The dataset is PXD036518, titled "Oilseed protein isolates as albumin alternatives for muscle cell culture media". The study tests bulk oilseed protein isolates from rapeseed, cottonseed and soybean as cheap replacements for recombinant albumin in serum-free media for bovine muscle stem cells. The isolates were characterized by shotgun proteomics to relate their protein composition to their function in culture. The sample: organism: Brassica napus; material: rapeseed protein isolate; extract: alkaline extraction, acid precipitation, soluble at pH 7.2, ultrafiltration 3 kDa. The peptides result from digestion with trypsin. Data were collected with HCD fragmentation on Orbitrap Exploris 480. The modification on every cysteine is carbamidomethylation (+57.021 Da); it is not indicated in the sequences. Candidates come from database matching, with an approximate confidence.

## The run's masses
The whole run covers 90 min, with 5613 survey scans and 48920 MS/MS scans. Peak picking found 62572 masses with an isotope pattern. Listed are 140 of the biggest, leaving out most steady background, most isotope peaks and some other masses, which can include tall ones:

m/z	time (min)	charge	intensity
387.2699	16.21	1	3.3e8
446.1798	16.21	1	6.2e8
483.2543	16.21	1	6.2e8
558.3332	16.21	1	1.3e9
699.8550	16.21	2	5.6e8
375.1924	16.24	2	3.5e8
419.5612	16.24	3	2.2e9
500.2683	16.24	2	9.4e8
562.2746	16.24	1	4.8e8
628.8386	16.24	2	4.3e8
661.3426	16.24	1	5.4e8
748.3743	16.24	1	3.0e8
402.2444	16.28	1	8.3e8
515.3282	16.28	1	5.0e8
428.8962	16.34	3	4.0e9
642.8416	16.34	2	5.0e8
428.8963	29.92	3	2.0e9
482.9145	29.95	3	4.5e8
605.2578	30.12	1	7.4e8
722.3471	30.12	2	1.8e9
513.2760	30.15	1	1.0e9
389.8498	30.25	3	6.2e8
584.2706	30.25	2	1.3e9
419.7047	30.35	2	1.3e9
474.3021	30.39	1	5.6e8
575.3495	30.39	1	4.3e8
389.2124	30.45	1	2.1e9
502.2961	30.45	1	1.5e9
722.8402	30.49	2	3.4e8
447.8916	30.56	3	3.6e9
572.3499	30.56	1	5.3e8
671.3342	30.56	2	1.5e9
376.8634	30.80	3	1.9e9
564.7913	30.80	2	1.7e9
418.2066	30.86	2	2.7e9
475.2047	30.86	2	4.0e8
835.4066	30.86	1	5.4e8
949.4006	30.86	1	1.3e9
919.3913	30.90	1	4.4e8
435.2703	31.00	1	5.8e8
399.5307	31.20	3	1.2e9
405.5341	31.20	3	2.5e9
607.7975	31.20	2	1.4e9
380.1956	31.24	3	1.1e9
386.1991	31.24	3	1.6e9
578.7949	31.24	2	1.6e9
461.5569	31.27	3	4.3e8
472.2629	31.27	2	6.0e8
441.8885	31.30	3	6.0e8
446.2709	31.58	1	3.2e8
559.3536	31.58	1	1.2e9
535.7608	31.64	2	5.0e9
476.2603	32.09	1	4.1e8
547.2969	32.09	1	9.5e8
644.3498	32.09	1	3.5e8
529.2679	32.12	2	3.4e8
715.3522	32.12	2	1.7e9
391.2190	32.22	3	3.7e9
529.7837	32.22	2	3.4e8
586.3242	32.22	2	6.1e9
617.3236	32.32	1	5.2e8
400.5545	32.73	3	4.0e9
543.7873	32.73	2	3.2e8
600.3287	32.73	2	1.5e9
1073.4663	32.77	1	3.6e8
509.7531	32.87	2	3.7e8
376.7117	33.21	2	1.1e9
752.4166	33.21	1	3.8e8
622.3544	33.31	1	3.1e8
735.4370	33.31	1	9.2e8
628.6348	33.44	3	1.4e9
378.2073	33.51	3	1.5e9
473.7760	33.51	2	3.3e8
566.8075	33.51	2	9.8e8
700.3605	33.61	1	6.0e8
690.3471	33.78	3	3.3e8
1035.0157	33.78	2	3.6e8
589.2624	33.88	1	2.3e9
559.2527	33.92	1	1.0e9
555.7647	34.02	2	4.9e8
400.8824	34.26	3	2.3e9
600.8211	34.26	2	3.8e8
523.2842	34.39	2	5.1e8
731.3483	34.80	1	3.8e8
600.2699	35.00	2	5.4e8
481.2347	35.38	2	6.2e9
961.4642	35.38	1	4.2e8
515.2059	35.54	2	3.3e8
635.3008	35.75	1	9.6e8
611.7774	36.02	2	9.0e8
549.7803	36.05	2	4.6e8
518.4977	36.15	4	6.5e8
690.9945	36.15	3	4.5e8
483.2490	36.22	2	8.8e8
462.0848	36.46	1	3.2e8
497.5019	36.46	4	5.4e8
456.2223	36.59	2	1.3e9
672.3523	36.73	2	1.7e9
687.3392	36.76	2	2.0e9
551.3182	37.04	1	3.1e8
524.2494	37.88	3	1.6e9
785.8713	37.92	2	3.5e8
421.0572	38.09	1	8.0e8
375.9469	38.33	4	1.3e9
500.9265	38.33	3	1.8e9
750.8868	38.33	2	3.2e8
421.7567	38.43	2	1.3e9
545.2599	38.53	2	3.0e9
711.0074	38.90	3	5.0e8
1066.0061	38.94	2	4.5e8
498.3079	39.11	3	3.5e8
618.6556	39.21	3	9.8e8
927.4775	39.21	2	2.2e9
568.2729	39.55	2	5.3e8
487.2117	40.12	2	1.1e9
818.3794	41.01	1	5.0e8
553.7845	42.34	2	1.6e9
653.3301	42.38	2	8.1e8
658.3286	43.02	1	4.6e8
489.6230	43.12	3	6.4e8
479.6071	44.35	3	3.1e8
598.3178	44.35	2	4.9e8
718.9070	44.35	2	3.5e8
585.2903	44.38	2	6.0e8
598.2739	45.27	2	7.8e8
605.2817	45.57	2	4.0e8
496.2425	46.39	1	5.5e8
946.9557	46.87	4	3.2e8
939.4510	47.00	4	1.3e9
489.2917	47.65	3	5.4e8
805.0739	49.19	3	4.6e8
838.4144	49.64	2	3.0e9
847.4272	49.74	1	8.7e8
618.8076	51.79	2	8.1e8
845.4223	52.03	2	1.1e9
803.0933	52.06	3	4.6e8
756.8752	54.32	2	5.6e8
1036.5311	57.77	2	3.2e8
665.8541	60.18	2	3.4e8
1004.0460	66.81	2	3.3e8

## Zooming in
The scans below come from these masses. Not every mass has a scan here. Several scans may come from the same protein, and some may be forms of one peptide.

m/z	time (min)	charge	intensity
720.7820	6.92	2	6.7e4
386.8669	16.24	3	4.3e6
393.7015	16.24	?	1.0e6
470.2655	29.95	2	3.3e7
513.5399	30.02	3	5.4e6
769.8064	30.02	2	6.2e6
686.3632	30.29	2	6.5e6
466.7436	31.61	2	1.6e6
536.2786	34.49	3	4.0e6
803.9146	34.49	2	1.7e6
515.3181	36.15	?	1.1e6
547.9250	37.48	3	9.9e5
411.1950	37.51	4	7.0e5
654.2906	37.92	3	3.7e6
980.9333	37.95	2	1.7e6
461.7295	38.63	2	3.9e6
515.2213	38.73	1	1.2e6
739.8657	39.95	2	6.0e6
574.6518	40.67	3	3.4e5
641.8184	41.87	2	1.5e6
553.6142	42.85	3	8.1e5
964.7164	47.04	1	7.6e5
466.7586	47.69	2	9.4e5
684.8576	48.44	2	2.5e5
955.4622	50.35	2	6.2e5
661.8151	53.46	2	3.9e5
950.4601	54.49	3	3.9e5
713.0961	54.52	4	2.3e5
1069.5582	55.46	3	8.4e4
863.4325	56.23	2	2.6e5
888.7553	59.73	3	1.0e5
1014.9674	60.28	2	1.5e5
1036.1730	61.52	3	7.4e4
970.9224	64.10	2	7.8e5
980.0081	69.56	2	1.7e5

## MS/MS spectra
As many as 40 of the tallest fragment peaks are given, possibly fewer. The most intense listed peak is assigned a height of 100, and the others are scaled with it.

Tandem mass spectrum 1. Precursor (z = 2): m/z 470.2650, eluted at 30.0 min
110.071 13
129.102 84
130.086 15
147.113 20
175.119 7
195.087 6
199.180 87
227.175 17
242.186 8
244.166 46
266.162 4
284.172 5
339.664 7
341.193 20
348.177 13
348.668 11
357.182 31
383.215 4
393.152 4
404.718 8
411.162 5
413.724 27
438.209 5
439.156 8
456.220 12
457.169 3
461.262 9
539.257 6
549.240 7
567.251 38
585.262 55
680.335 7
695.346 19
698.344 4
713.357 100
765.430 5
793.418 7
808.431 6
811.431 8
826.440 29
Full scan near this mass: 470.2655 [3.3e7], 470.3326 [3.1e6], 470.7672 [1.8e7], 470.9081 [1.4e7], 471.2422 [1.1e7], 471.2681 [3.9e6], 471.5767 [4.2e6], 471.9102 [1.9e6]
Top candidate: LLEDKGHK
Certainty: 0.45
Alternatives: LIEKHGDK (prob. 0.40)
Different peptides fit this precursor.
Source protein: Uncharacterized protein (LOC100819588, I1L6E8, Glycine max), if the peptide is right
Assigned peaks (top candidate):
m/z 147.113: y1
m/z 284.172: y2
m/z 341.193: y3
m/z 713.357: y6
m/z 357.182: y6^2
m/z 826.440: y7
m/z 413.724: y7^2
m/z 227.175: b2
m/z 793.418: b7
m/z 129.102: y1-H2O
m/z 130.086: y1-NH3
m/z 266.162: y2-H2O
m/z 695.346: y6-H2O
m/z 348.177: y6-H2O^2
m/z 348.668: y6-NH3^2
m/z 808.431: y7-H2O
m/z 404.718: y7-H2O^2
m/z 199.180: a2
m/z 765.430: a7
m/z 461.262: p-H2O^2
m/z 195.087: internal-GH
m/z 438.209: internal-DKGH
m/z 110.071: imm H

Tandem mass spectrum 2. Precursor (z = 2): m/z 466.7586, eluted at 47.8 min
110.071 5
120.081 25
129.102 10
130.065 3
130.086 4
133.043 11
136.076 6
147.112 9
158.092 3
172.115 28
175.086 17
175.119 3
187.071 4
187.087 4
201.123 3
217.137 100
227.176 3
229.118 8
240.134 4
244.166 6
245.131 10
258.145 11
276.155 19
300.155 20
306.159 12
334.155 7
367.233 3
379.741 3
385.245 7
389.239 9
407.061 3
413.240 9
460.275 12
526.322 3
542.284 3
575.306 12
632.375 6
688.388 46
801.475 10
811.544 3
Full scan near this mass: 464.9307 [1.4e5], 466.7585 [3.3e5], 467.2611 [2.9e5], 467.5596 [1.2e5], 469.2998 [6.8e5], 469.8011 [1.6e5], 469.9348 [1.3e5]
Top candidate: MILDAIEK
Certainty: 0.99
Source protein: phosphoglycerate mutase (2,3-diphosphoglycerate-independent) (BnaC05g43970D, A0A078GN60)
Assigned peaks:
m/z 147.112: y1
m/z 276.155: y2
m/z 389.239: y3
m/z 460.275: y4
m/z 575.306: y5
m/z 688.388: y6
m/z 801.475: y7
m/z 245.131: b2
m/z 129.102: y1-H2O
m/z 130.086: y1-NH3
m/z 258.145: y2-H2O
m/z 217.137: a2
m/z 187.071: internal-DA
m/z 201.123: internal-LD-CO
m/z 227.176: internal-IL
m/z 229.118: internal-LD
m/z 300.155: internal-LDA
m/z 413.240: internal-ILDA

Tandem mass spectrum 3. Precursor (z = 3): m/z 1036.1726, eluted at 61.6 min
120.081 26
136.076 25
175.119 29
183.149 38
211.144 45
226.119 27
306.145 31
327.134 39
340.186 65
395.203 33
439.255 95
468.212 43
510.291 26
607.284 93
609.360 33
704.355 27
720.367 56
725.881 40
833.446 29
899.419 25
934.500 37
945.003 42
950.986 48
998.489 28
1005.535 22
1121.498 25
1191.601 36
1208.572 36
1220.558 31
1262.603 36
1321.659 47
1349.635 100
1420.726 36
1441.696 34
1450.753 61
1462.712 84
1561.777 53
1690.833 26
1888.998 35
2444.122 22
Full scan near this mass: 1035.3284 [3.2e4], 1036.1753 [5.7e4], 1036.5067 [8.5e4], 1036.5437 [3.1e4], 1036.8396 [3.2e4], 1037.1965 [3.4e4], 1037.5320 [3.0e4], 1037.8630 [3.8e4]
Top candidate: ALIAALEHNCDLVNMSYGEATLLPDYGR
Certainty: 0.90
Source protein: tripeptidyl-peptidase II (HID58_012409, A0ABQ8E0Z5)
Assigned peaks:
m/z 175.119: y1
m/z 395.203: y3
m/z 607.284: y5
m/z 720.367: y6
m/z 833.446: y7
m/z 934.500: y8
m/z 1005.535: y9
m/z 1191.601: y11
m/z 1441.696: y13
m/z 1208.572: b11
m/z 1321.659: b12
m/z 1420.726: b13
m/z 439.255: internal-LLPD
m/z 136.076: imm Y

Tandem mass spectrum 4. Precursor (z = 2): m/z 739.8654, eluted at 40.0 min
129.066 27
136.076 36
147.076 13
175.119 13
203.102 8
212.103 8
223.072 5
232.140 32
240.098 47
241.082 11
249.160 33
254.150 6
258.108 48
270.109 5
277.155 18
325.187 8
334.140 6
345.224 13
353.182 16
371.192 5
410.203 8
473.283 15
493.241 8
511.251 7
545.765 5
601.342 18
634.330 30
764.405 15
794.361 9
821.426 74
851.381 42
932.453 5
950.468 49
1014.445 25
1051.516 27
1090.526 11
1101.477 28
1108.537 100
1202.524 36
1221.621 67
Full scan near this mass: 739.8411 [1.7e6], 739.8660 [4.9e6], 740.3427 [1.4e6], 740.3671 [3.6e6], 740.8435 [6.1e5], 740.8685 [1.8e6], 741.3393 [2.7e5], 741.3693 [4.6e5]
Top candidate: EQLGTEGYQQIGR
Certainty: 0.99
Source protein: Uncharacterized protein (HID58_017262, A0ABQ8D6L0)
Assigned peaks:
m/z 175.119: y1
m/z 232.140: y2
m/z 345.224: y3
m/z 473.283: y4
m/z 601.342: y5
m/z 764.405: y6
m/z 821.426: y7
m/z 950.468: y8
m/z 1051.516: y9
m/z 1108.537: y10
m/z 1221.621: y11
m/z 258.108: b2
m/z 371.192: b3
m/z 932.453: y8-H2O
m/z 1090.526: y10-H2O
m/z 545.765: y10-H2O^2
m/z 240.098: b2-H2O
m/z 241.082: b2-NH3
m/z 353.182: b3-H2O
m/z 410.203: b4-H2O
m/z 511.251: b5-H2O
m/z 136.076: imm Y
Looks chimeric with: LYTSYGCPYAQR (2+, m/z 739.84): b2 277.155, y5 634.330, y6 794.361, y7 851.381, y8 1014.445, y9 1101.477, y10 1202.524

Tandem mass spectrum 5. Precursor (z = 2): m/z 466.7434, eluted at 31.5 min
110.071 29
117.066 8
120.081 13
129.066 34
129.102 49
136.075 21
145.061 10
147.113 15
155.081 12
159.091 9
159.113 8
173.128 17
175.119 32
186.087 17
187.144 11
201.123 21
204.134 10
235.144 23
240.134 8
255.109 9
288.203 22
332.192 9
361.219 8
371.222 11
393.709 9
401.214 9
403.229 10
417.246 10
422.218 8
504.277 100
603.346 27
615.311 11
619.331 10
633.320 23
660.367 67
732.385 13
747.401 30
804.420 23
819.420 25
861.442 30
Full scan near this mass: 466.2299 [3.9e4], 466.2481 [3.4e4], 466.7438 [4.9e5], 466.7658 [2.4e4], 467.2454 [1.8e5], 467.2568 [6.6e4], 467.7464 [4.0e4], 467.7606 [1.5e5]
Top candidate: AGGSGVSEIR
Certainty: 0.99
Source protein: SHSP domain-containing protein (HID58_001739, A0ABQ8EK90)
Assigned peaks:
m/z 175.119: y1
m/z 288.203: y2
m/z 417.246: y3
m/z 504.277: y4
m/z 603.346: y5
m/z 660.367: y6
m/z 747.401: y7
m/z 804.420: y8
m/z 861.442: y9
m/z 129.066: b2
m/z 186.087: b3
m/z 393.709: y8-H2O^2
m/z 422.218: y9-H2O^2
m/z 255.109: b4-H2O
m/z 117.066: internal-GS-CO
m/z 145.061: internal-GS

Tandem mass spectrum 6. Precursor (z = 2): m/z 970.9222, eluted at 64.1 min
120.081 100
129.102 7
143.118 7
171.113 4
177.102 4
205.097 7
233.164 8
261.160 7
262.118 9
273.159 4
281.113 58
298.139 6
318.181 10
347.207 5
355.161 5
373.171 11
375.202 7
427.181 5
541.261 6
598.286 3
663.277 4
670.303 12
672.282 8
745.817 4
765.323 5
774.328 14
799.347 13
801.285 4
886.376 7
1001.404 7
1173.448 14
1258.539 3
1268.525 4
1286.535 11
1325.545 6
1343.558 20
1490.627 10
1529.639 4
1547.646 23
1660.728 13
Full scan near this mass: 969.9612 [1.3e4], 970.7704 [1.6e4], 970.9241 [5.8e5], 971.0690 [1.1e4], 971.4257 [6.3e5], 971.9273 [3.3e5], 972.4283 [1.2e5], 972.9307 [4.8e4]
Top candidate: KDEPAEESDGDLGFGLFD
Certainty: 0.99
Source protein: 60S acidic ribosomal protein P1 (HID58_084088, A0ABQ7XIP2)
Assigned peaks:
m/z 281.113: y2
m/z 598.286: y5
m/z 373.171: b3
m/z 541.261: b5
m/z 670.303: b6
m/z 799.347: b7
m/z 886.376: b8
m/z 1001.404: b9
m/z 1173.448: b11
m/z 1286.535: b12
m/z 1343.558: b13
m/z 672.282: b13^2
m/z 1490.627: b14
m/z 745.817: b14^2
m/z 1547.646: b15
m/z 774.328: b15^2
m/z 1660.728: b16
m/z 355.161: b3-H2O
m/z 1268.525: b12-H2O
m/z 1325.545: b13-H2O
m/z 663.277: b13-H2O^2
m/z 1529.639: b15-H2O
m/z 765.323: b15-H2O^2
m/z 1258.539: a12
m/z 143.118: internal-LG-CO
m/z 171.113: internal-LG
m/z 177.102: internal-GF-CO
m/z 205.097: internal-GF
m/z 233.164: internal-LF-CO
m/z 261.160: internal-LF
m/z 262.118: internal-GFG
m/z 298.139: internal-EPA
m/z 318.181: internal-LGF
m/z 375.202: internal-LGFG
m/z 427.181: internal-EPAE
m/z 120.081: imm F

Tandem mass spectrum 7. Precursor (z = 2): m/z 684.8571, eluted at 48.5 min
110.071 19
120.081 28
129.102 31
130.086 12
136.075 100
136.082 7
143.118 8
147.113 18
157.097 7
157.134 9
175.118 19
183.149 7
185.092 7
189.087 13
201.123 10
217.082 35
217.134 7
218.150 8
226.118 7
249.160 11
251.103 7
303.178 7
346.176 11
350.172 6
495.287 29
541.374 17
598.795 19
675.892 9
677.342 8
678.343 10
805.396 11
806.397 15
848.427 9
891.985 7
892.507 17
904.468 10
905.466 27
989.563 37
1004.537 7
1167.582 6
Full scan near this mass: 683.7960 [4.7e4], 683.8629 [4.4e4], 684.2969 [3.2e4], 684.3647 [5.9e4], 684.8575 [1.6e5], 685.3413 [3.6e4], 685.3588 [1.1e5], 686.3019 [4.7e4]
Top candidate: SEYPSYTPLLAK
Certainty: 0.99
Source protein: tripeptidyl-peptidase II (HID58_012409, A0ABQ8E0Z5)
Assigned peaks:
m/z 147.113: y1
m/z 218.150: y2
m/z 541.374: y5
m/z 892.507: y8
m/z 989.563: y9
m/z 495.287: y9^2
m/z 217.082: b2
m/z 129.102: y1-H2O
m/z 130.086: y1-NH3
m/z 201.123: y2-NH3
m/z 189.087: a2
m/z 157.097: internal-PS-CO
m/z 185.092: internal-PS
m/z 251.103: internal-SY
m/z 136.075: imm Y

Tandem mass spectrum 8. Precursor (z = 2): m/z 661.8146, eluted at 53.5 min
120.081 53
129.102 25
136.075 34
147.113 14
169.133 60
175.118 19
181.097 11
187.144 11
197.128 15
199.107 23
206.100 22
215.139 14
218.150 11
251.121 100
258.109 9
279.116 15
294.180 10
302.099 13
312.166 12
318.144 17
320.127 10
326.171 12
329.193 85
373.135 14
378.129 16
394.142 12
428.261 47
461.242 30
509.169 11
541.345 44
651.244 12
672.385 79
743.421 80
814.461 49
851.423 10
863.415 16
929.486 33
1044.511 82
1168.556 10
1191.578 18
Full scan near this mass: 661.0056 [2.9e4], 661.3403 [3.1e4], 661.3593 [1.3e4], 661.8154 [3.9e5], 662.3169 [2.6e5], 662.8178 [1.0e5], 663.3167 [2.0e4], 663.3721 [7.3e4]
Top candidate: MFDDAAMIVPGR
Certainty: 0.99
Source protein: SHSP domain-containing protein (HID58_001739, A0ABQ8EK90)
Assigned peaks:
m/z 175.118: y1
m/z 329.193: y3
m/z 428.261: y4
m/z 541.345: y5
m/z 672.385: y6
m/z 743.421: y7
m/z 814.461: y8
m/z 929.486: y9
m/z 1044.511: y10
m/z 1191.578: y11
m/z 279.116: b2
m/z 394.142: b3
m/z 509.169: b4
m/z 651.244: b6
m/z 312.166: y3-NH3
m/z 251.121: a2
m/z 169.133: internal-VP-CO
m/z 197.128: internal-VP
m/z 258.109: internal-DAA
m/z 302.099: internal-DDA
m/z 373.135: internal-DDAA
m/z 378.129: internal-FDD
m/z 120.081: imm F

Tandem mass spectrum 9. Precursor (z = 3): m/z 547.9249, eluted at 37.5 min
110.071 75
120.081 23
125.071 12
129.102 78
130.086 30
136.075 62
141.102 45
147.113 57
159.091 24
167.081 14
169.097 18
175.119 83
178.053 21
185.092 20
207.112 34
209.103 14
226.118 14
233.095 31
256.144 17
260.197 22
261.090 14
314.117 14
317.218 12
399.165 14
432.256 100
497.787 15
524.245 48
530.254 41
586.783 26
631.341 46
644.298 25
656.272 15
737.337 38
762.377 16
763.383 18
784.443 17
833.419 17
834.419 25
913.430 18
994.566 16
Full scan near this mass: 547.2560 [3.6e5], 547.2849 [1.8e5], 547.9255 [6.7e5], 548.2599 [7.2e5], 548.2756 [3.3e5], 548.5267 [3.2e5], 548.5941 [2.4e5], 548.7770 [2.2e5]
Top candidate: APWDMKEEEHEIK
Certainty: 0.99
Source protein: SHSP domain-containing protein (HID58_001739, A0ABQ8EK90)
Assigned peaks:
m/z 147.113: y1
m/z 260.197: y2
m/z 913.430: y7
m/z 586.783: y9^2
m/z 644.298: y10^2
m/z 737.337: y11^2
m/z 524.245: y12^3
m/z 169.097: b2
m/z 129.102: y1-H2O
m/z 130.086: y1-NH3
m/z 141.102: a2
m/z 399.165: internal-PWD
m/z 110.071: imm H
m/z 159.091: imm W

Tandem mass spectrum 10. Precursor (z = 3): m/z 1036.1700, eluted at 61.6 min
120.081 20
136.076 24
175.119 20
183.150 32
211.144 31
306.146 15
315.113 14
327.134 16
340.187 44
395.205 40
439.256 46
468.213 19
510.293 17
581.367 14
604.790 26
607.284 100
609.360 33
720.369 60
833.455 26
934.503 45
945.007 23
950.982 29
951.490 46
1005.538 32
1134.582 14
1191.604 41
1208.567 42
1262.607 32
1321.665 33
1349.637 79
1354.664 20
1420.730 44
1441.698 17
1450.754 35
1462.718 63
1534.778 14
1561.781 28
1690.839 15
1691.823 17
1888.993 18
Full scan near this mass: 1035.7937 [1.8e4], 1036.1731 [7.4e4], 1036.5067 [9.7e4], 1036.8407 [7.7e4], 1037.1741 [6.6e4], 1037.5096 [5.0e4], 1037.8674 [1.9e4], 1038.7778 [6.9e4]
Same precursor as scan 3 and at about the same time. Recurring here: that scan's y3, y5, y6, y7, y8, y9, y11 and y13.
Top candidate: ALIAALEHNCDLVNMSYGEATLLPDYGR
Certainty: 0.99
Source protein: tripeptidyl-peptidase II (HID58_012409, A0ABQ8E0Z5)
Assigned peaks:
m/z 175.119: y1
m/z 395.205: y3
m/z 607.284: y5
m/z 720.369: y6
m/z 833.455: y7
m/z 934.503: y8
m/z 1005.538: y9
m/z 1134.582: y10
m/z 1191.604: y11
m/z 1354.664: y12
m/z 1441.698: y13
m/z 1208.567: b11
m/z 604.790: b11^2
m/z 1321.665: b12
m/z 1420.730: b13
m/z 1534.778: b14
m/z 183.150: internal-LP-CO
m/z 211.144: internal-LP
m/z 439.256: internal-LLPD
m/z 136.076: imm Y

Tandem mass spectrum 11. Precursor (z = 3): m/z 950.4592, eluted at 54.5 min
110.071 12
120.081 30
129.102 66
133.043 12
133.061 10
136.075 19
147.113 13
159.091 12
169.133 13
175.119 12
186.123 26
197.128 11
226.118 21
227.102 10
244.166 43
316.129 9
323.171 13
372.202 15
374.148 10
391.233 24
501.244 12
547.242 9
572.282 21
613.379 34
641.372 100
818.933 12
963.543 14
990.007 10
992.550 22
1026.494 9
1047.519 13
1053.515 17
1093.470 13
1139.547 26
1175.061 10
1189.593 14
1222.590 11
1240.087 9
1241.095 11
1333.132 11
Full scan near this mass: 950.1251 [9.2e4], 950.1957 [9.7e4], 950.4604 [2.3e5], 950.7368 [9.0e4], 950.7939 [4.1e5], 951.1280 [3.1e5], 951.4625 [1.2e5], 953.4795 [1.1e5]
Top candidate: GKWEAPEIDNPDFKDDPELYVFPK
Certainty: 0.90
Source protein: small monomeric GTPase (DARMORV10_C05P07200.1, A0A816KF65)
Assigned peaks:
m/z 147.113: y1
m/z 244.166: y2
m/z 391.233: y3
m/z 992.550: y8
m/z 1222.590: y10
m/z 1139.547: y19^2
m/z 1175.061: y20^2
m/z 186.123: b2
m/z 372.202: b3
m/z 501.244: b4
m/z 572.282: b5
m/z 1026.494: b9
m/z 129.102: y1-H2O
m/z 120.081: imm F
m/z 136.075: imm Y
m/z 159.091: imm W

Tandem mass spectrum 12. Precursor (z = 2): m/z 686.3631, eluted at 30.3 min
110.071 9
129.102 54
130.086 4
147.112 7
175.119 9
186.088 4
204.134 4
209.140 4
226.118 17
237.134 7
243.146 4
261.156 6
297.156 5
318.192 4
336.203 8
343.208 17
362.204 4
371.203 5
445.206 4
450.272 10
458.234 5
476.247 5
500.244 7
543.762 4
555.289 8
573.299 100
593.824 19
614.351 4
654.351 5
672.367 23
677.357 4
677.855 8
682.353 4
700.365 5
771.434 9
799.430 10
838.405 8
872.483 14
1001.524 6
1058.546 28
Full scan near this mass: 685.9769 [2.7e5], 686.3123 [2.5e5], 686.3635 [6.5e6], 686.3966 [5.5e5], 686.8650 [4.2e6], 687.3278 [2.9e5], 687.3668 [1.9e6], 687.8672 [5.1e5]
Top candidate: ANKGETVVPGGTGGK
Certainty: 0.99
Source protein: Uncharacterized protein (HID58_017262, A0ABQ8D6L0)
Assigned peaks:
m/z 147.112: y1
m/z 204.134: y2
m/z 261.156: y3
m/z 362.204: y4
m/z 476.247: y6
m/z 573.299: y7
m/z 672.367: y8
m/z 771.434: y9
m/z 872.483: y10
m/z 1001.524: y11
m/z 1058.546: y12
m/z 593.824: y13^2
m/z 186.088: b2
m/z 371.203: b4
m/z 500.244: b5
m/z 700.365: b7
m/z 799.430: b8
m/z 129.102: y1-H2O
m/z 130.086: y1-NH3
m/z 243.146: y3-H2O
m/z 458.234: y6-H2O
m/z 555.289: y7-H2O
m/z 654.351: y8-H2O
m/z 297.156: b3-NH3
m/z 682.353: b7-H2O
m/z 343.208: a4
m/z 677.357: p-H2O^2
m/z 677.855: p-NH3^2

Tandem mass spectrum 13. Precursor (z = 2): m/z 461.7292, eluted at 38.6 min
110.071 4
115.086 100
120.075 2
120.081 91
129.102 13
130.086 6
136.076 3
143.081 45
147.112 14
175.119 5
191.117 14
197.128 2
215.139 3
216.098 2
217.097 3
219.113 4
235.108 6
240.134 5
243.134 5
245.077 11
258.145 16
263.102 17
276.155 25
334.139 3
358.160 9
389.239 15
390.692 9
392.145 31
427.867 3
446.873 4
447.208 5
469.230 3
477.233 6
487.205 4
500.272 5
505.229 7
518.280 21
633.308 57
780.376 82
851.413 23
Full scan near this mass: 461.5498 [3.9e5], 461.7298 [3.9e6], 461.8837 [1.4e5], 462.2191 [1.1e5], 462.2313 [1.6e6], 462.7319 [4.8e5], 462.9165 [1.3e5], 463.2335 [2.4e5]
Top candidate: AAFDEIEK
Certainty: 0.99
Source protein: small monomeric GTPase (DARMORV10_C05P07200.1, A0A816KF65)
Assigned peaks:
m/z 147.112: y1
m/z 276.155: y2
m/z 389.239: y3
m/z 518.280: y4
m/z 633.308: y5
m/z 780.376: y6
m/z 390.692: y6^2
m/z 851.413: y7
m/z 143.081: b2
m/z 129.102: y1-H2O
m/z 130.086: y1-NH3
m/z 258.145: y2-H2O
m/z 500.272: y4-H2O
m/z 115.086: a2
m/z 191.117: internal-AF-CO
m/z 215.139: internal-EI-CO
m/z 219.113: internal-AF
m/z 235.108: internal-FD-CO
m/z 243.134: internal-EI
m/z 245.077: internal-DE
m/z 263.102: internal-FD
m/z 334.139: internal-AFD
m/z 358.160: internal-DEI
m/z 392.145: internal-FDE
m/z 487.205: internal-DEIE
m/z 505.229: internal-FDEI
m/z 120.081: imm F

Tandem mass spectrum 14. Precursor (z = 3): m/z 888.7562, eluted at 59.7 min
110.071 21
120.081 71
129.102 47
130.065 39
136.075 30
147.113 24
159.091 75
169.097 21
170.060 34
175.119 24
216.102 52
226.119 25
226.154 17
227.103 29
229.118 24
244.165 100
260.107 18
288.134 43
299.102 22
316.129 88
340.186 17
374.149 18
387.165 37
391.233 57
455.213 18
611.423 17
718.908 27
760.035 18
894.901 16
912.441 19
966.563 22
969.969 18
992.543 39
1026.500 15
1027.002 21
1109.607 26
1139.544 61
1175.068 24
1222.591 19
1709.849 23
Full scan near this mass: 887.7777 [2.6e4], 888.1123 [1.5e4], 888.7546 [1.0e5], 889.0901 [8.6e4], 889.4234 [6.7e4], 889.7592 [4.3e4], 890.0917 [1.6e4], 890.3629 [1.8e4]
Compared with scan 11, the neutral mass is about 185.11 Da lighter. Recurring here: that scan's y1, y2, y3, y8, y10, y19^2 and y20^2. Moved by the same mass: that scan's b4 to 316.129 (b2 here), b5 to 387.165 (b3 here).
Top candidate: WEAPEIDNPDFKDDPELYVFPK
Certainty: 0.99
Source protein: small monomeric GTPase (DARMORV10_C05P07200.1, A0A816KF65)
Assigned peaks:
m/z 147.113: y1
m/z 244.165: y2
m/z 391.233: y3
m/z 992.543: y8
m/z 1222.591: y10
m/z 1709.849: y14
m/z 912.441: y15^2
m/z 969.969: y16^2
m/z 1026.500: y17^2
m/z 1139.544: y19^2
m/z 760.035: y19^3
m/z 1175.068: y20^2
m/z 316.129: b2
m/z 387.165: b3
m/z 129.102: y1-H2O
m/z 226.154: y2-H2O
m/z 288.134: a2
m/z 169.097: internal-AP
m/z 227.103: internal-PE
m/z 229.118: internal-ID
m/z 340.186: internal-PEI
m/z 455.213: internal-PEID
m/z 120.081: imm F
m/z 136.075: imm Y
m/z 159.091: imm W
m/z 1027.002: y17^2 M+1

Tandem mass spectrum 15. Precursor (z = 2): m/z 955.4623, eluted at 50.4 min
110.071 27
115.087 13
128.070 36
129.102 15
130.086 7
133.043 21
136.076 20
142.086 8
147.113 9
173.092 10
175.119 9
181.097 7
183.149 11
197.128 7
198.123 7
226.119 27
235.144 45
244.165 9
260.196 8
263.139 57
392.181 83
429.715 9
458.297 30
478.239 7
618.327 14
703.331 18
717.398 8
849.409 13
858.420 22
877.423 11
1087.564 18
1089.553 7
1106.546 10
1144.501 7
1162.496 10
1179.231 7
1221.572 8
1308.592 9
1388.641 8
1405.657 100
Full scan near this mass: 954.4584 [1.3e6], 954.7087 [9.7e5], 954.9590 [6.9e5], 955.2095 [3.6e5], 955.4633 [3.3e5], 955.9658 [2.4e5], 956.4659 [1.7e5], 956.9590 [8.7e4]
Top candidate: YVEIPSDSGISFNEQPK
Certainty: 0.99
Source protein: phosphoglycerate mutase (2,3-diphosphoglycerate-independent) (BnaC05g43970D, A0A078GN60)
Assigned peaks:
m/z 147.113: y1
m/z 244.165: y2
m/z 849.409: y7
m/z 1106.546: y10
m/z 1221.572: y11
m/z 1405.657: y13
m/z 703.331: y13^2
m/z 263.139: b2
m/z 392.181: b3
m/z 129.102: y1-H2O
m/z 130.086: y1-NH3
m/z 1388.641: y13-NH3
m/z 235.144: a2
m/z 198.123: internal-QP-CO
m/z 226.119: internal-QP
m/z 136.076: imm Y

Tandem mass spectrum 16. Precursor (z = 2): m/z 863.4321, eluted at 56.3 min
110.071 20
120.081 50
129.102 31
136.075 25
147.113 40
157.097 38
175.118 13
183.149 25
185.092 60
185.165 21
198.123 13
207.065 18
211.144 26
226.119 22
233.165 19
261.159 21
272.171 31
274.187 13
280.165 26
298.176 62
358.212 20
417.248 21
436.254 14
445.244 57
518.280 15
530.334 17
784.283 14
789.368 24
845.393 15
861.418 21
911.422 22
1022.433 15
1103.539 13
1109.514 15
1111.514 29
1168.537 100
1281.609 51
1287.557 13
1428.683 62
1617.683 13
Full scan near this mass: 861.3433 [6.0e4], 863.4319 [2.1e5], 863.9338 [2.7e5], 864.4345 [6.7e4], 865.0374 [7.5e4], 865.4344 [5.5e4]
Top candidate: SPIFLGSYDDIEEIK
Certainty: 0.85
Assigned peaks:
m/z 147.113: y1
m/z 518.280: y4
m/z 861.418: y7
m/z 1111.514: y9
m/z 1168.537: y10
m/z 1281.609: y11
m/z 1428.683: y12
m/z 185.092: b2
m/z 298.176: b3
m/z 445.244: b4
m/z 129.102: y1-H2O
m/z 280.165: b3-H2O
m/z 157.097: a2
m/z 417.248: a4
m/z 183.149: internal-PI-CO
m/z 211.144: internal-PI
m/z 233.165: internal-IF-CO
m/z 261.159: internal-IF
m/z 358.212: internal-PIF
m/z 120.081: imm F
m/z 136.075: imm Y

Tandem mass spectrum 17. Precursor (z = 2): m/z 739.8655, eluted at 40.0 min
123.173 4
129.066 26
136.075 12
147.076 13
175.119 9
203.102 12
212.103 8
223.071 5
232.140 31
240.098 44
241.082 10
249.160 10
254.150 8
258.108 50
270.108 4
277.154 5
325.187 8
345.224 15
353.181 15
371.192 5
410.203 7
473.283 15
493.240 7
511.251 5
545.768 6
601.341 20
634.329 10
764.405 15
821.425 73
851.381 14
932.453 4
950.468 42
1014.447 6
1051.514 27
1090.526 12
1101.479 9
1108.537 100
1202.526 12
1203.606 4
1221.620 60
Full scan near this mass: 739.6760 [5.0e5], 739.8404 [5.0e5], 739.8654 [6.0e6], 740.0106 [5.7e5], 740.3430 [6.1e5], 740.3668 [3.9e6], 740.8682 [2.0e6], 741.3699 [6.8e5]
The same precursor as scan 4 and at about the same time. Recurring here: scan 4's y4, y5, y6, y7, y8, y9, y10 and y11.
Top candidate: EQLGTEGYQQIGR
Certainty: 0.99
Source protein: Uncharacterized protein (HID58_017262, A0ABQ8D6L0)
Assigned peaks:
m/z 175.119: y1
m/z 232.140: y2
m/z 345.224: y3
m/z 473.283: y4
m/z 601.341: y5
m/z 764.405: y6
m/z 821.425: y7
m/z 950.468: y8
m/z 1051.514: y9
m/z 1108.537: y10
m/z 1221.620: y11
m/z 258.108: b2
m/z 371.192: b3
m/z 932.453: y8-H2O
m/z 1090.526: y10-H2O
m/z 545.768: y10-H2O^2
m/z 1203.606: y11-H2O
m/z 240.098: b2-H2O
m/z 241.082: b2-NH3
m/z 353.181: b3-H2O
m/z 410.203: b4-H2O
m/z 511.251: b5-H2O
m/z 136.075: imm Y
Looks chimeric with: LYTSYGCPYAQR (2+, m/z 739.84): b2 277.154, y5 634.329, y7 851.381, y8 1014.447, y9 1101.479, y10 1202.526

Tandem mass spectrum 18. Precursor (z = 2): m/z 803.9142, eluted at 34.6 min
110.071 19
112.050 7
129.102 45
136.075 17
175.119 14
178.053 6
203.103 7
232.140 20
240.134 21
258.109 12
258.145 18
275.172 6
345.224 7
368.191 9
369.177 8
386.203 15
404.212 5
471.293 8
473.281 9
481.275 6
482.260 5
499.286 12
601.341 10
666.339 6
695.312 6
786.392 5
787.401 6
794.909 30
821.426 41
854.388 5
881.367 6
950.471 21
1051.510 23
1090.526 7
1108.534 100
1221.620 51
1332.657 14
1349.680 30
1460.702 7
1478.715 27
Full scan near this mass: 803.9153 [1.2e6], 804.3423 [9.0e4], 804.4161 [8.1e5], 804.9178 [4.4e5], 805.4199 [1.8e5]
Against scan 17, the neutral mass is about 128.10 Da heavier. Shared peaks include scan 17's y3, y4, y5, y7, y8, y9, y10 and y11. Moved by the same mass: that scan's b2 to 386.203 (b3 here), b3 to 499.286 (b4 here).
Top candidate: KEQLGTEGYQQIGR
Certainty: 0.99
Source protein: Uncharacterized protein (HID58_017262, A0ABQ8D6L0)
Assigned peaks:
m/z 175.119: y1
m/z 232.140: y2
m/z 345.224: y3
m/z 473.281: y4
m/z 601.341: y5
m/z 821.426: y7
m/z 950.471: y8
m/z 1051.510: y9
m/z 1108.534: y10
m/z 1221.620: y11
m/z 1349.680: y12
m/z 1478.715: y13
m/z 258.145: b2
m/z 386.203: b3
m/z 499.286: b4
m/z 786.392: b7
m/z 1090.526: y10-H2O
m/z 1332.657: y12-NH3
m/z 666.339: y12-H2O^2
m/z 1460.702: y13-H2O
m/z 240.134: b2-H2O
m/z 368.191: b3-H2O
m/z 369.177: b3-NH3
m/z 481.275: b4-H2O
m/z 482.260: b4-NH3
m/z 471.293: a4
m/z 794.909: p-H2O^2
m/z 258.109: internal-EQ
m/z 136.075: imm Y

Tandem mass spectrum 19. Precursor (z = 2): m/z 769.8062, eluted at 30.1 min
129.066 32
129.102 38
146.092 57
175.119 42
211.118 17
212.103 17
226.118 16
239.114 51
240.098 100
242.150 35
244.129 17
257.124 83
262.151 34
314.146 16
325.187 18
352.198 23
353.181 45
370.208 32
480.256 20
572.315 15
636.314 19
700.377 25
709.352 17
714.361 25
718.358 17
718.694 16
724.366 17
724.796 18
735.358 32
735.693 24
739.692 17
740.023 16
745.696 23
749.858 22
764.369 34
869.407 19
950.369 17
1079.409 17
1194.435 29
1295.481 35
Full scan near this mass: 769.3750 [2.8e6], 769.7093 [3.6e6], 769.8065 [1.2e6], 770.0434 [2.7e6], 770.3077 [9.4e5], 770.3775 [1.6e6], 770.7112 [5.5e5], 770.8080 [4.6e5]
Top candidate: DKTDEEDAEDESR
Certainty: 0.99
Source protein: Uncharacterized protein (HID58_017262, A0ABQ8D6L0)
Assigned peaks:
m/z 175.119: y1
m/z 262.151: y2
m/z 950.369: y8
m/z 1079.409: y9
m/z 1194.435: y10
m/z 1295.481: y11
m/z 244.129: b2
m/z 226.118: b2-H2O

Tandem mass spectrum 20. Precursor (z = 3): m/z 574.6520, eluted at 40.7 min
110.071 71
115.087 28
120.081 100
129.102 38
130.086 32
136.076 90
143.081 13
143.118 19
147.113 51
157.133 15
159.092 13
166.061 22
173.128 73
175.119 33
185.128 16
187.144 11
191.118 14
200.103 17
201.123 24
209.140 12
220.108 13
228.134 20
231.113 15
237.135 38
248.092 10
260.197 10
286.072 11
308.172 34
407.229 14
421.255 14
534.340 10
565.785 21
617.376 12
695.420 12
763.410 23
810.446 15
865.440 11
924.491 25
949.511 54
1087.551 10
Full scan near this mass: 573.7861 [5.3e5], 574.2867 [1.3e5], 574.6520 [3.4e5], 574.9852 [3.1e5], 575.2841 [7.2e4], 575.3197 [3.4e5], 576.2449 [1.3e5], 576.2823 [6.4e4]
Top candidate: VHAILTYNDANHLIK
Certainty: 0.99
Source protein: small monomeric GTPase (DARMORV10_C05P07200.1, A0A816KF65)
Assigned peaks:
m/z 147.113: y1
m/z 260.197: y2
m/z 187.144: y3^2
m/z 695.420: y6
m/z 810.446: y7
m/z 924.491: y8
m/z 1087.551: y9
m/z 237.135: b2
m/z 308.172: b3
m/z 421.255: b4
m/z 534.340: b5
m/z 129.102: y1-H2O
m/z 130.086: y1-NH3
m/z 617.376: b6-H2O
m/z 209.140: a2
m/z 157.133: internal-AI-CO
m/z 185.128: internal-AI
m/z 110.071: imm H
m/z 136.076: imm Y

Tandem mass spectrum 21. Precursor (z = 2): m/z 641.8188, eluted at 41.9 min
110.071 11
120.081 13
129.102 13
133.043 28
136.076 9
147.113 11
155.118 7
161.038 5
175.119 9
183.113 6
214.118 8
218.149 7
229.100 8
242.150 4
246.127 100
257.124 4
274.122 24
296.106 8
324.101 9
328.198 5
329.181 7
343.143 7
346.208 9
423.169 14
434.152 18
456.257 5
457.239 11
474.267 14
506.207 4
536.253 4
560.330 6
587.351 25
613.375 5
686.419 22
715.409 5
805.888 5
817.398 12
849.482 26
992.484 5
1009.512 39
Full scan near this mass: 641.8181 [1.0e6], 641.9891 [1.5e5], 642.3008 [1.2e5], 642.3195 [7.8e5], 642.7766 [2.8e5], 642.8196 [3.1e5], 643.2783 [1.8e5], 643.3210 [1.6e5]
Top candidate: CLCYVIQQAK
Certainty: 0.99
Source protein: hypothetical protein (DARMORV10_A07P11530.1, A0A816YN54)
Assigned peaks:
m/z 147.113: y1
m/z 218.149: y2
m/z 346.208: y3
m/z 474.267: y4
m/z 587.351: y5
m/z 686.419: y6
m/z 849.482: y7
m/z 1009.512: y8
m/z 274.122: b2
m/z 434.152: b3
m/z 129.102: y1-H2O
m/z 328.198: y3-H2O
m/z 329.181: y3-NH3
m/z 456.257: y4-H2O
m/z 457.239: y4-NH3
m/z 992.484: y8-NH3
m/z 133.043: a1
m/z 246.127: a2
m/z 242.150: internal-IQ
m/z 257.124: internal-QQ
m/z 296.106: internal-CY-CO
m/z 324.101: internal-CY
m/z 423.169: internal-CYV
m/z 536.253: internal-LCYV
m/z 136.076: imm Y

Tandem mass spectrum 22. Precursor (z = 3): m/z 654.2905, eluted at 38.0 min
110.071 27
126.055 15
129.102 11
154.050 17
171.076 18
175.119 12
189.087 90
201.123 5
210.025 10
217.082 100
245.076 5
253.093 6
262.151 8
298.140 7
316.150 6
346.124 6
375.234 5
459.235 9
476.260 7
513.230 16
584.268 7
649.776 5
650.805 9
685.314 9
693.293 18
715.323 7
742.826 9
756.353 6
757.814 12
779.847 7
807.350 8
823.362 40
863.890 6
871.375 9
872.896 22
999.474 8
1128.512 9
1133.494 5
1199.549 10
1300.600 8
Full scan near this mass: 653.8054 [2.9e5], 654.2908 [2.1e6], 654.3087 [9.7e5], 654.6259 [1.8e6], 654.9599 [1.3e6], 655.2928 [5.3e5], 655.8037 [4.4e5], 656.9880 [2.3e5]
Top candidate: SEVSEETAEKDATAHDEL
Certainty: 0.99
Source protein: a variant or close relative of small monomeric GTPase (DARMORV10_C05P07200.1, A0A816KF65)
Assigned peaks:
m/z 513.230: y4
m/z 584.268: y5
m/z 685.314: y6
m/z 756.353: y7
m/z 871.375: y8
m/z 999.474: y9
m/z 1128.512: y10
m/z 1199.549: y11
m/z 1300.600: y12
m/z 650.805: y12^2
m/z 715.323: y13^2
m/z 779.847: y14^2
m/z 823.362: y15^2
m/z 872.896: y16^2
m/z 217.082: b2
m/z 316.150: b3
m/z 863.890: y16-H2O^2
m/z 298.140: b3-H2O
m/z 189.087: a2
m/z 245.076: internal-DE
m/z 253.093: internal-HD
m/z 346.124: internal-SEE
m/z 110.071: imm H

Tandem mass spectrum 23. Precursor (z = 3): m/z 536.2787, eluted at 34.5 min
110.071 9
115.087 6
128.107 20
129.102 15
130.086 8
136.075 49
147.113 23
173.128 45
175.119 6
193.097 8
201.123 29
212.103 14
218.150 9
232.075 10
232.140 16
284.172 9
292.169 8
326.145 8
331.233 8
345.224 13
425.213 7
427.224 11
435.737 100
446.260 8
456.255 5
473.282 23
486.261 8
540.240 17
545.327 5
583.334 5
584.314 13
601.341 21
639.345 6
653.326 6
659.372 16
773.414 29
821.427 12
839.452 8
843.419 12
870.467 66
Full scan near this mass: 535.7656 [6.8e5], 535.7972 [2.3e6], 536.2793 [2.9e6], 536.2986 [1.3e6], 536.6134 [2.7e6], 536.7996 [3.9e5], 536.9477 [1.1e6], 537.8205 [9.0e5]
Same neutral mass as scan 18, in a different charge state and at about the same time. The peaks in common include that scan's y1, y2, y3, y4, y5 and y7.
Top candidate: KEQLGTEGYQQIGR
Certainty: 0.99
Source protein: Uncharacterized protein (HID58_017262, A0ABQ8D6L0)
Assigned peaks:
m/z 175.119: y1
m/z 232.140: y2
m/z 345.224: y3
m/z 473.282: y4
m/z 601.341: y5
m/z 821.427: y7
m/z 843.419: b8
m/z 456.255: y4-NH3
m/z 584.314: y5-NH3
m/z 639.345: b6-H2O
m/z 136.075: imm Y
Looks chimeric with: VTPNNVDIAK (2+, m/z 535.80): y1 147.113, b2 201.123, y2 218.150, y3 331.233, y4 446.260, y5 545.327, y6 659.372, y7 773.414, y8 870.467

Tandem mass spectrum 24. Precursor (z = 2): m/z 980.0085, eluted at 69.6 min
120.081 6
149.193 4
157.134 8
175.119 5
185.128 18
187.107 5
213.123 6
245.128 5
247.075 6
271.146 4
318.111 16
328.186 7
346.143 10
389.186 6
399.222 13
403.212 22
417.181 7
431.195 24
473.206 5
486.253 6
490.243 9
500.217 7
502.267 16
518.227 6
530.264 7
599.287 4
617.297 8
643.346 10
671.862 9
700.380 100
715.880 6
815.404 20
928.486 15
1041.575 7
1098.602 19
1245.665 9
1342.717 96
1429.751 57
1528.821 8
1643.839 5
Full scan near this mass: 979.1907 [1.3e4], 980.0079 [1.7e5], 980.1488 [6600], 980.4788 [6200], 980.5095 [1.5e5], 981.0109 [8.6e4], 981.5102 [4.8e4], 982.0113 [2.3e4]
Top candidate: LAMDVSPFGLLDPLSPMR
Certainty: 0.99
Source protein: SHSP domain-containing protein (HID58_001739, A0ABQ8EK90)
Assigned peaks:
m/z 175.119: y1
m/z 403.212: y3
m/z 490.243: y4
m/z 700.380: y6
m/z 815.404: y7
m/z 928.486: y8
m/z 1041.575: y9
m/z 1098.602: y10
m/z 1245.665: y11
m/z 1342.717: y12
m/z 671.862: y12^2
m/z 1429.751: y13
m/z 1528.821: y14
m/z 1643.839: y15
m/z 185.128: b2
m/z 431.195: b4
m/z 530.264: b5
m/z 617.297: b6
m/z 599.287: b6-H2O
m/z 157.134: a2
m/z 502.267: a5
m/z 187.107: internal-VS
m/z 245.128: internal-PF
m/z 247.075: internal-MD
m/z 318.111: internal-AMD
m/z 346.143: internal-MDV
m/z 399.222: internal-GLLD
m/z 417.181: internal-AMDV
m/z 643.346: internal-PFGLLD
m/z 120.081: imm F

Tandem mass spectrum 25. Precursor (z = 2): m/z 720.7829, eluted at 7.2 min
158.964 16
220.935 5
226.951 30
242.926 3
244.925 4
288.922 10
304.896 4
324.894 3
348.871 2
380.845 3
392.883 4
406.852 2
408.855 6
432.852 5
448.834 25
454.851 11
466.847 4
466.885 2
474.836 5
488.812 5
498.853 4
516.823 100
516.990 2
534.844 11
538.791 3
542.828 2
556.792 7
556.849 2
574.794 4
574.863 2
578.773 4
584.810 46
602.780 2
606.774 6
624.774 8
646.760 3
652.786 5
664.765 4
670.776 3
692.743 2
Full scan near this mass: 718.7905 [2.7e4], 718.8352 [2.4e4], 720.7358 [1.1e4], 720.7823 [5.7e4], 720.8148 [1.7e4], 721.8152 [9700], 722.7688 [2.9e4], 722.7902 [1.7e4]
Top candidate: unknown

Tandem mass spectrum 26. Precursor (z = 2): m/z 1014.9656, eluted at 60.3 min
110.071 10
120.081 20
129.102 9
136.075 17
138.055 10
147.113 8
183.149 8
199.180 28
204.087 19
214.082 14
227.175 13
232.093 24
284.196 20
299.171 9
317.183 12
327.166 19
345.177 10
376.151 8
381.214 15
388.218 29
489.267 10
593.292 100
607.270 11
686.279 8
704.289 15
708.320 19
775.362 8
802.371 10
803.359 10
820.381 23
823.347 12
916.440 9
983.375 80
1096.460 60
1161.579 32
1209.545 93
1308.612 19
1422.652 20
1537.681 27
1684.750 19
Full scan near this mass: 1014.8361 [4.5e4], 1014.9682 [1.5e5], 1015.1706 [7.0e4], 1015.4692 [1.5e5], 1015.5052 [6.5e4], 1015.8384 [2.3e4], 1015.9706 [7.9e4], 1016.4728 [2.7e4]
Top candidate: SGSLFDNVLICDDPDYAK
Certainty: 0.99
Source protein: small monomeric GTPase (DARMORV10_C05P07200.1, A0A816KF65)
Assigned peaks:
m/z 147.113: y1
m/z 381.214: y3
m/z 593.292: y5
m/z 708.320: y6
m/z 823.347: y7
m/z 983.375: y8
m/z 1096.460: y9
m/z 1209.545: y10
m/z 1308.612: y11
m/z 1422.652: y12
m/z 1537.681: y13
m/z 1684.750: y14
m/z 232.093: b3
m/z 345.177: b4
m/z 607.270: b6
m/z 820.381: b8
m/z 129.102: y1-H2O
m/z 214.082: b3-H2O
m/z 327.166: b4-H2O
m/z 704.289: b7-NH3
m/z 802.371: b8-H2O
m/z 803.359: b8-NH3
m/z 916.440: b9-NH3
m/z 317.183: a4
m/z 376.151: internal-PDY
m/z 120.081: imm F
m/z 136.075: imm Y
Looks chimeric with: LLGLSCDDIQSHKDWIPDIEAFTPGSK (3+, m/z 1014.83): b2 227.175, b3 284.196, y4 388.218, y5 489.267, y11 1161.579

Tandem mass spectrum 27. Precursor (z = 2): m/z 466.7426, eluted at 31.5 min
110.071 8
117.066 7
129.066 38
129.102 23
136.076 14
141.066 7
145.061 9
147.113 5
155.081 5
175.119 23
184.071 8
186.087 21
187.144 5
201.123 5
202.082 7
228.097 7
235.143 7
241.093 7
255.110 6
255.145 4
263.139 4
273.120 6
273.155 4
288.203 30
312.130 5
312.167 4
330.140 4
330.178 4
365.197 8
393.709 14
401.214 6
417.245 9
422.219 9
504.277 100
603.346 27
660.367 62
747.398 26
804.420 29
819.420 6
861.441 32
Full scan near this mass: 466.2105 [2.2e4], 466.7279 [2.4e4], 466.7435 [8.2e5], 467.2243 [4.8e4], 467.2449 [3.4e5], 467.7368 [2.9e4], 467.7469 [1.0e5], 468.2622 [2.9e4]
Same precursor as scan 5 and at about the same time. Shared peaks include that scan's y2, y3, y4, y5, y6, y7, y8 and y9.
Top candidate: AGGSGVSEIR
Certainty: 0.99
Source protein: SHSP domain-containing protein (HID58_001739, A0ABQ8EK90)
Assigned peaks:
m/z 175.119: y1
m/z 288.203: y2
m/z 417.245: y3
m/z 504.277: y4
m/z 603.346: y5
m/z 660.367: y6
m/z 747.398: y7
m/z 804.420: y8
m/z 861.441: y9
m/z 129.066: b2
m/z 186.087: b3
m/z 273.120: b4
m/z 330.140: b5
m/z 365.197: y7-H2O^2
m/z 393.709: y8-H2O^2
m/z 422.219: y9-H2O^2
m/z 255.110: b4-H2O
m/z 312.130: b5-H2O
m/z 117.066: internal-GS-CO
m/z 145.061: internal-GS
m/z 184.071: internal-GGS-H2O
m/z 202.082: internal-GGS

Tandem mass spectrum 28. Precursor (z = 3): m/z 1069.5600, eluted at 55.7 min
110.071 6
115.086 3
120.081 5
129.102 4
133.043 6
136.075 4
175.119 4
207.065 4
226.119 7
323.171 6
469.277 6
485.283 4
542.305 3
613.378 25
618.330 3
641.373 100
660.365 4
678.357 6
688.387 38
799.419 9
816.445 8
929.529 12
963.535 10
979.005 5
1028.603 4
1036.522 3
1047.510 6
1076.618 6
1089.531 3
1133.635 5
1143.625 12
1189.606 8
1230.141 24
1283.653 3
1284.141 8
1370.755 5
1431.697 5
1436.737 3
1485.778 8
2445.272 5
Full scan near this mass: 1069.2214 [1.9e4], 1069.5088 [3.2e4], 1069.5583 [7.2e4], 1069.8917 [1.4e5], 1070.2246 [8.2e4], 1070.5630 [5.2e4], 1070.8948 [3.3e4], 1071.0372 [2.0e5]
Top candidate: no confident match

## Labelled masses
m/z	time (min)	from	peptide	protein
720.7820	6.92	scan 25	unknown	-
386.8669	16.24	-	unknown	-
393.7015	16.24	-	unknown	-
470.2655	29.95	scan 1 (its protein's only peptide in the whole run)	LLEDKGHK (only a guess)	Uncharacterized protein (I1L6E8), if the peptide is right (rests on one peptide)
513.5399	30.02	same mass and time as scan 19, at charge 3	DKTDEEDAEDESR	Uncharacterized protein (A0ABQ8D6L0)
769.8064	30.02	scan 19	DKTDEEDAEDESR	Uncharacterized protein (A0ABQ8D6L0)
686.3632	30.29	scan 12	ANKGETVVPGGTGGK	Uncharacterized protein (A0ABQ8D6L0)
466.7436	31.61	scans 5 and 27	AGGSGVSEIR	SHSP domain-containing protein (A0ABQ8EK90)
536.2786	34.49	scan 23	KEQLGTEGYQQIGR	Uncharacterized protein (A0ABQ8D6L0)
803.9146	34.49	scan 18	KEQLGTEGYQQIGR	Uncharacterized protein (A0ABQ8D6L0)
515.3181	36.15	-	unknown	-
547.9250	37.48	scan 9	APWDMKEEEHEIK	SHSP domain-containing protein (A0ABQ8EK90)
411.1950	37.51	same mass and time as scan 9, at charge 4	APWDMKEEEHEIK	SHSP domain-containing protein (A0ABQ8EK90)
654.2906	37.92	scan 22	SEVSEETAEKDATAHDEL	a variant or close relative of small monomeric GTPase (A0A816KF65)
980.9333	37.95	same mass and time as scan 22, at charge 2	SEVSEETAEKDATAHDEL	a variant or close relative of small monomeric GTPase (A0A816KF65)
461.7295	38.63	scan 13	AAFDEIEK	small monomeric GTPase (A0A816KF65)
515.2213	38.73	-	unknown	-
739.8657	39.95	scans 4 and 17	EQLGTEGYQQIGR	Uncharacterized protein (A0ABQ8D6L0)
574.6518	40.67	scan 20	VHAILTYNDANHLIK	small monomeric GTPase (A0A816KF65)
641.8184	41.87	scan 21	CLCYVIQQAK	hypothetical protein (A0A816YN54)
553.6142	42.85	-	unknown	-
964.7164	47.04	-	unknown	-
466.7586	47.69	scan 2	MILDAIEK	phosphoglycerate mutase (2,3-diphosphoglycerate-independent) (A0A078GN60)
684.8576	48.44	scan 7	SEYPSYTPLLAK	tripeptidyl-peptidase II (A0ABQ8E0Z5)
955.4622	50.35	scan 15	YVEIPSDSGISFNEQPK	phosphoglycerate mutase (2,3-diphosphoglycerate-independent) (A0A078GN60)
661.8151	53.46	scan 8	MFDDAAMIVPGR	SHSP domain-containing protein (A0ABQ8EK90)
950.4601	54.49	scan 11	GKWEAPEIDNPDFKDDPELYVFPK	small monomeric GTPase (A0A816KF65)
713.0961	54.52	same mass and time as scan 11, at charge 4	GKWEAPEIDNPDFKDDPELYVFPK	small monomeric GTPase (A0A816KF65)
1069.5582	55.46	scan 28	unknown	-
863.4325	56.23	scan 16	SPIFLGSYDDIEEIK	-
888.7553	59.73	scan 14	WEAPEIDNPDFKDDPELYVFPK	small monomeric GTPase (A0A816KF65)
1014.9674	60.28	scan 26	SGSLFDNVLICDDPDYAK	small monomeric GTPase (A0A816KF65)
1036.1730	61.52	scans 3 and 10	ALIAALEHNCDLVNMSYGEATLLPDYGR	tripeptidyl-peptidase II (A0ABQ8E0Z5)
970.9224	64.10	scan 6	KDEPAEESDGDLGFGLFD	60S acidic ribosomal protein P1 (A0ABQ7XIP2)
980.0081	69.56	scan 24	LAMDVSPFGLLDPLSPMR	SHSP domain-containing protein (A0ABQ8EK90)

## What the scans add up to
- Scans 2 and 15: 2 peptides of phosphoglycerate mutase (2,3-diphosphoglycerate-independent) (BnaC05g43970D, A0A078GN60). These scans cover residues 385-401 and 455-462 of its 560 residues.
- Scans 3, 7 and 10: 2 peptides of tripeptidyl-peptidase II (HID58_012409, A0ABQ8E0Z5). These scans cover residues 385-412 and 1161-1172 of its 1359 residues.
- Scans 4, 12, 17, 18, 19 and 23: 4 peptides of Uncharacterized protein (HID58_017262, A0ABQ8D6L0). These scans cover residues 14-28, 48-61 and 69-81 of its 84 residues.
- Scans 5, 8, 9, 24 and 27: 4 peptides of SHSP domain-containing protein (HID58_001739, A0ABQ8EK90). These scans cover residues 71-88, 100-111 and 114-136 of its 224 residues.
- Scans 11, 13, 14, 20, 22 and 26: 6 peptides of small monomeric GTPase (DARMORV10_C05P07200.1, A0A816KF65) or of its close relatives.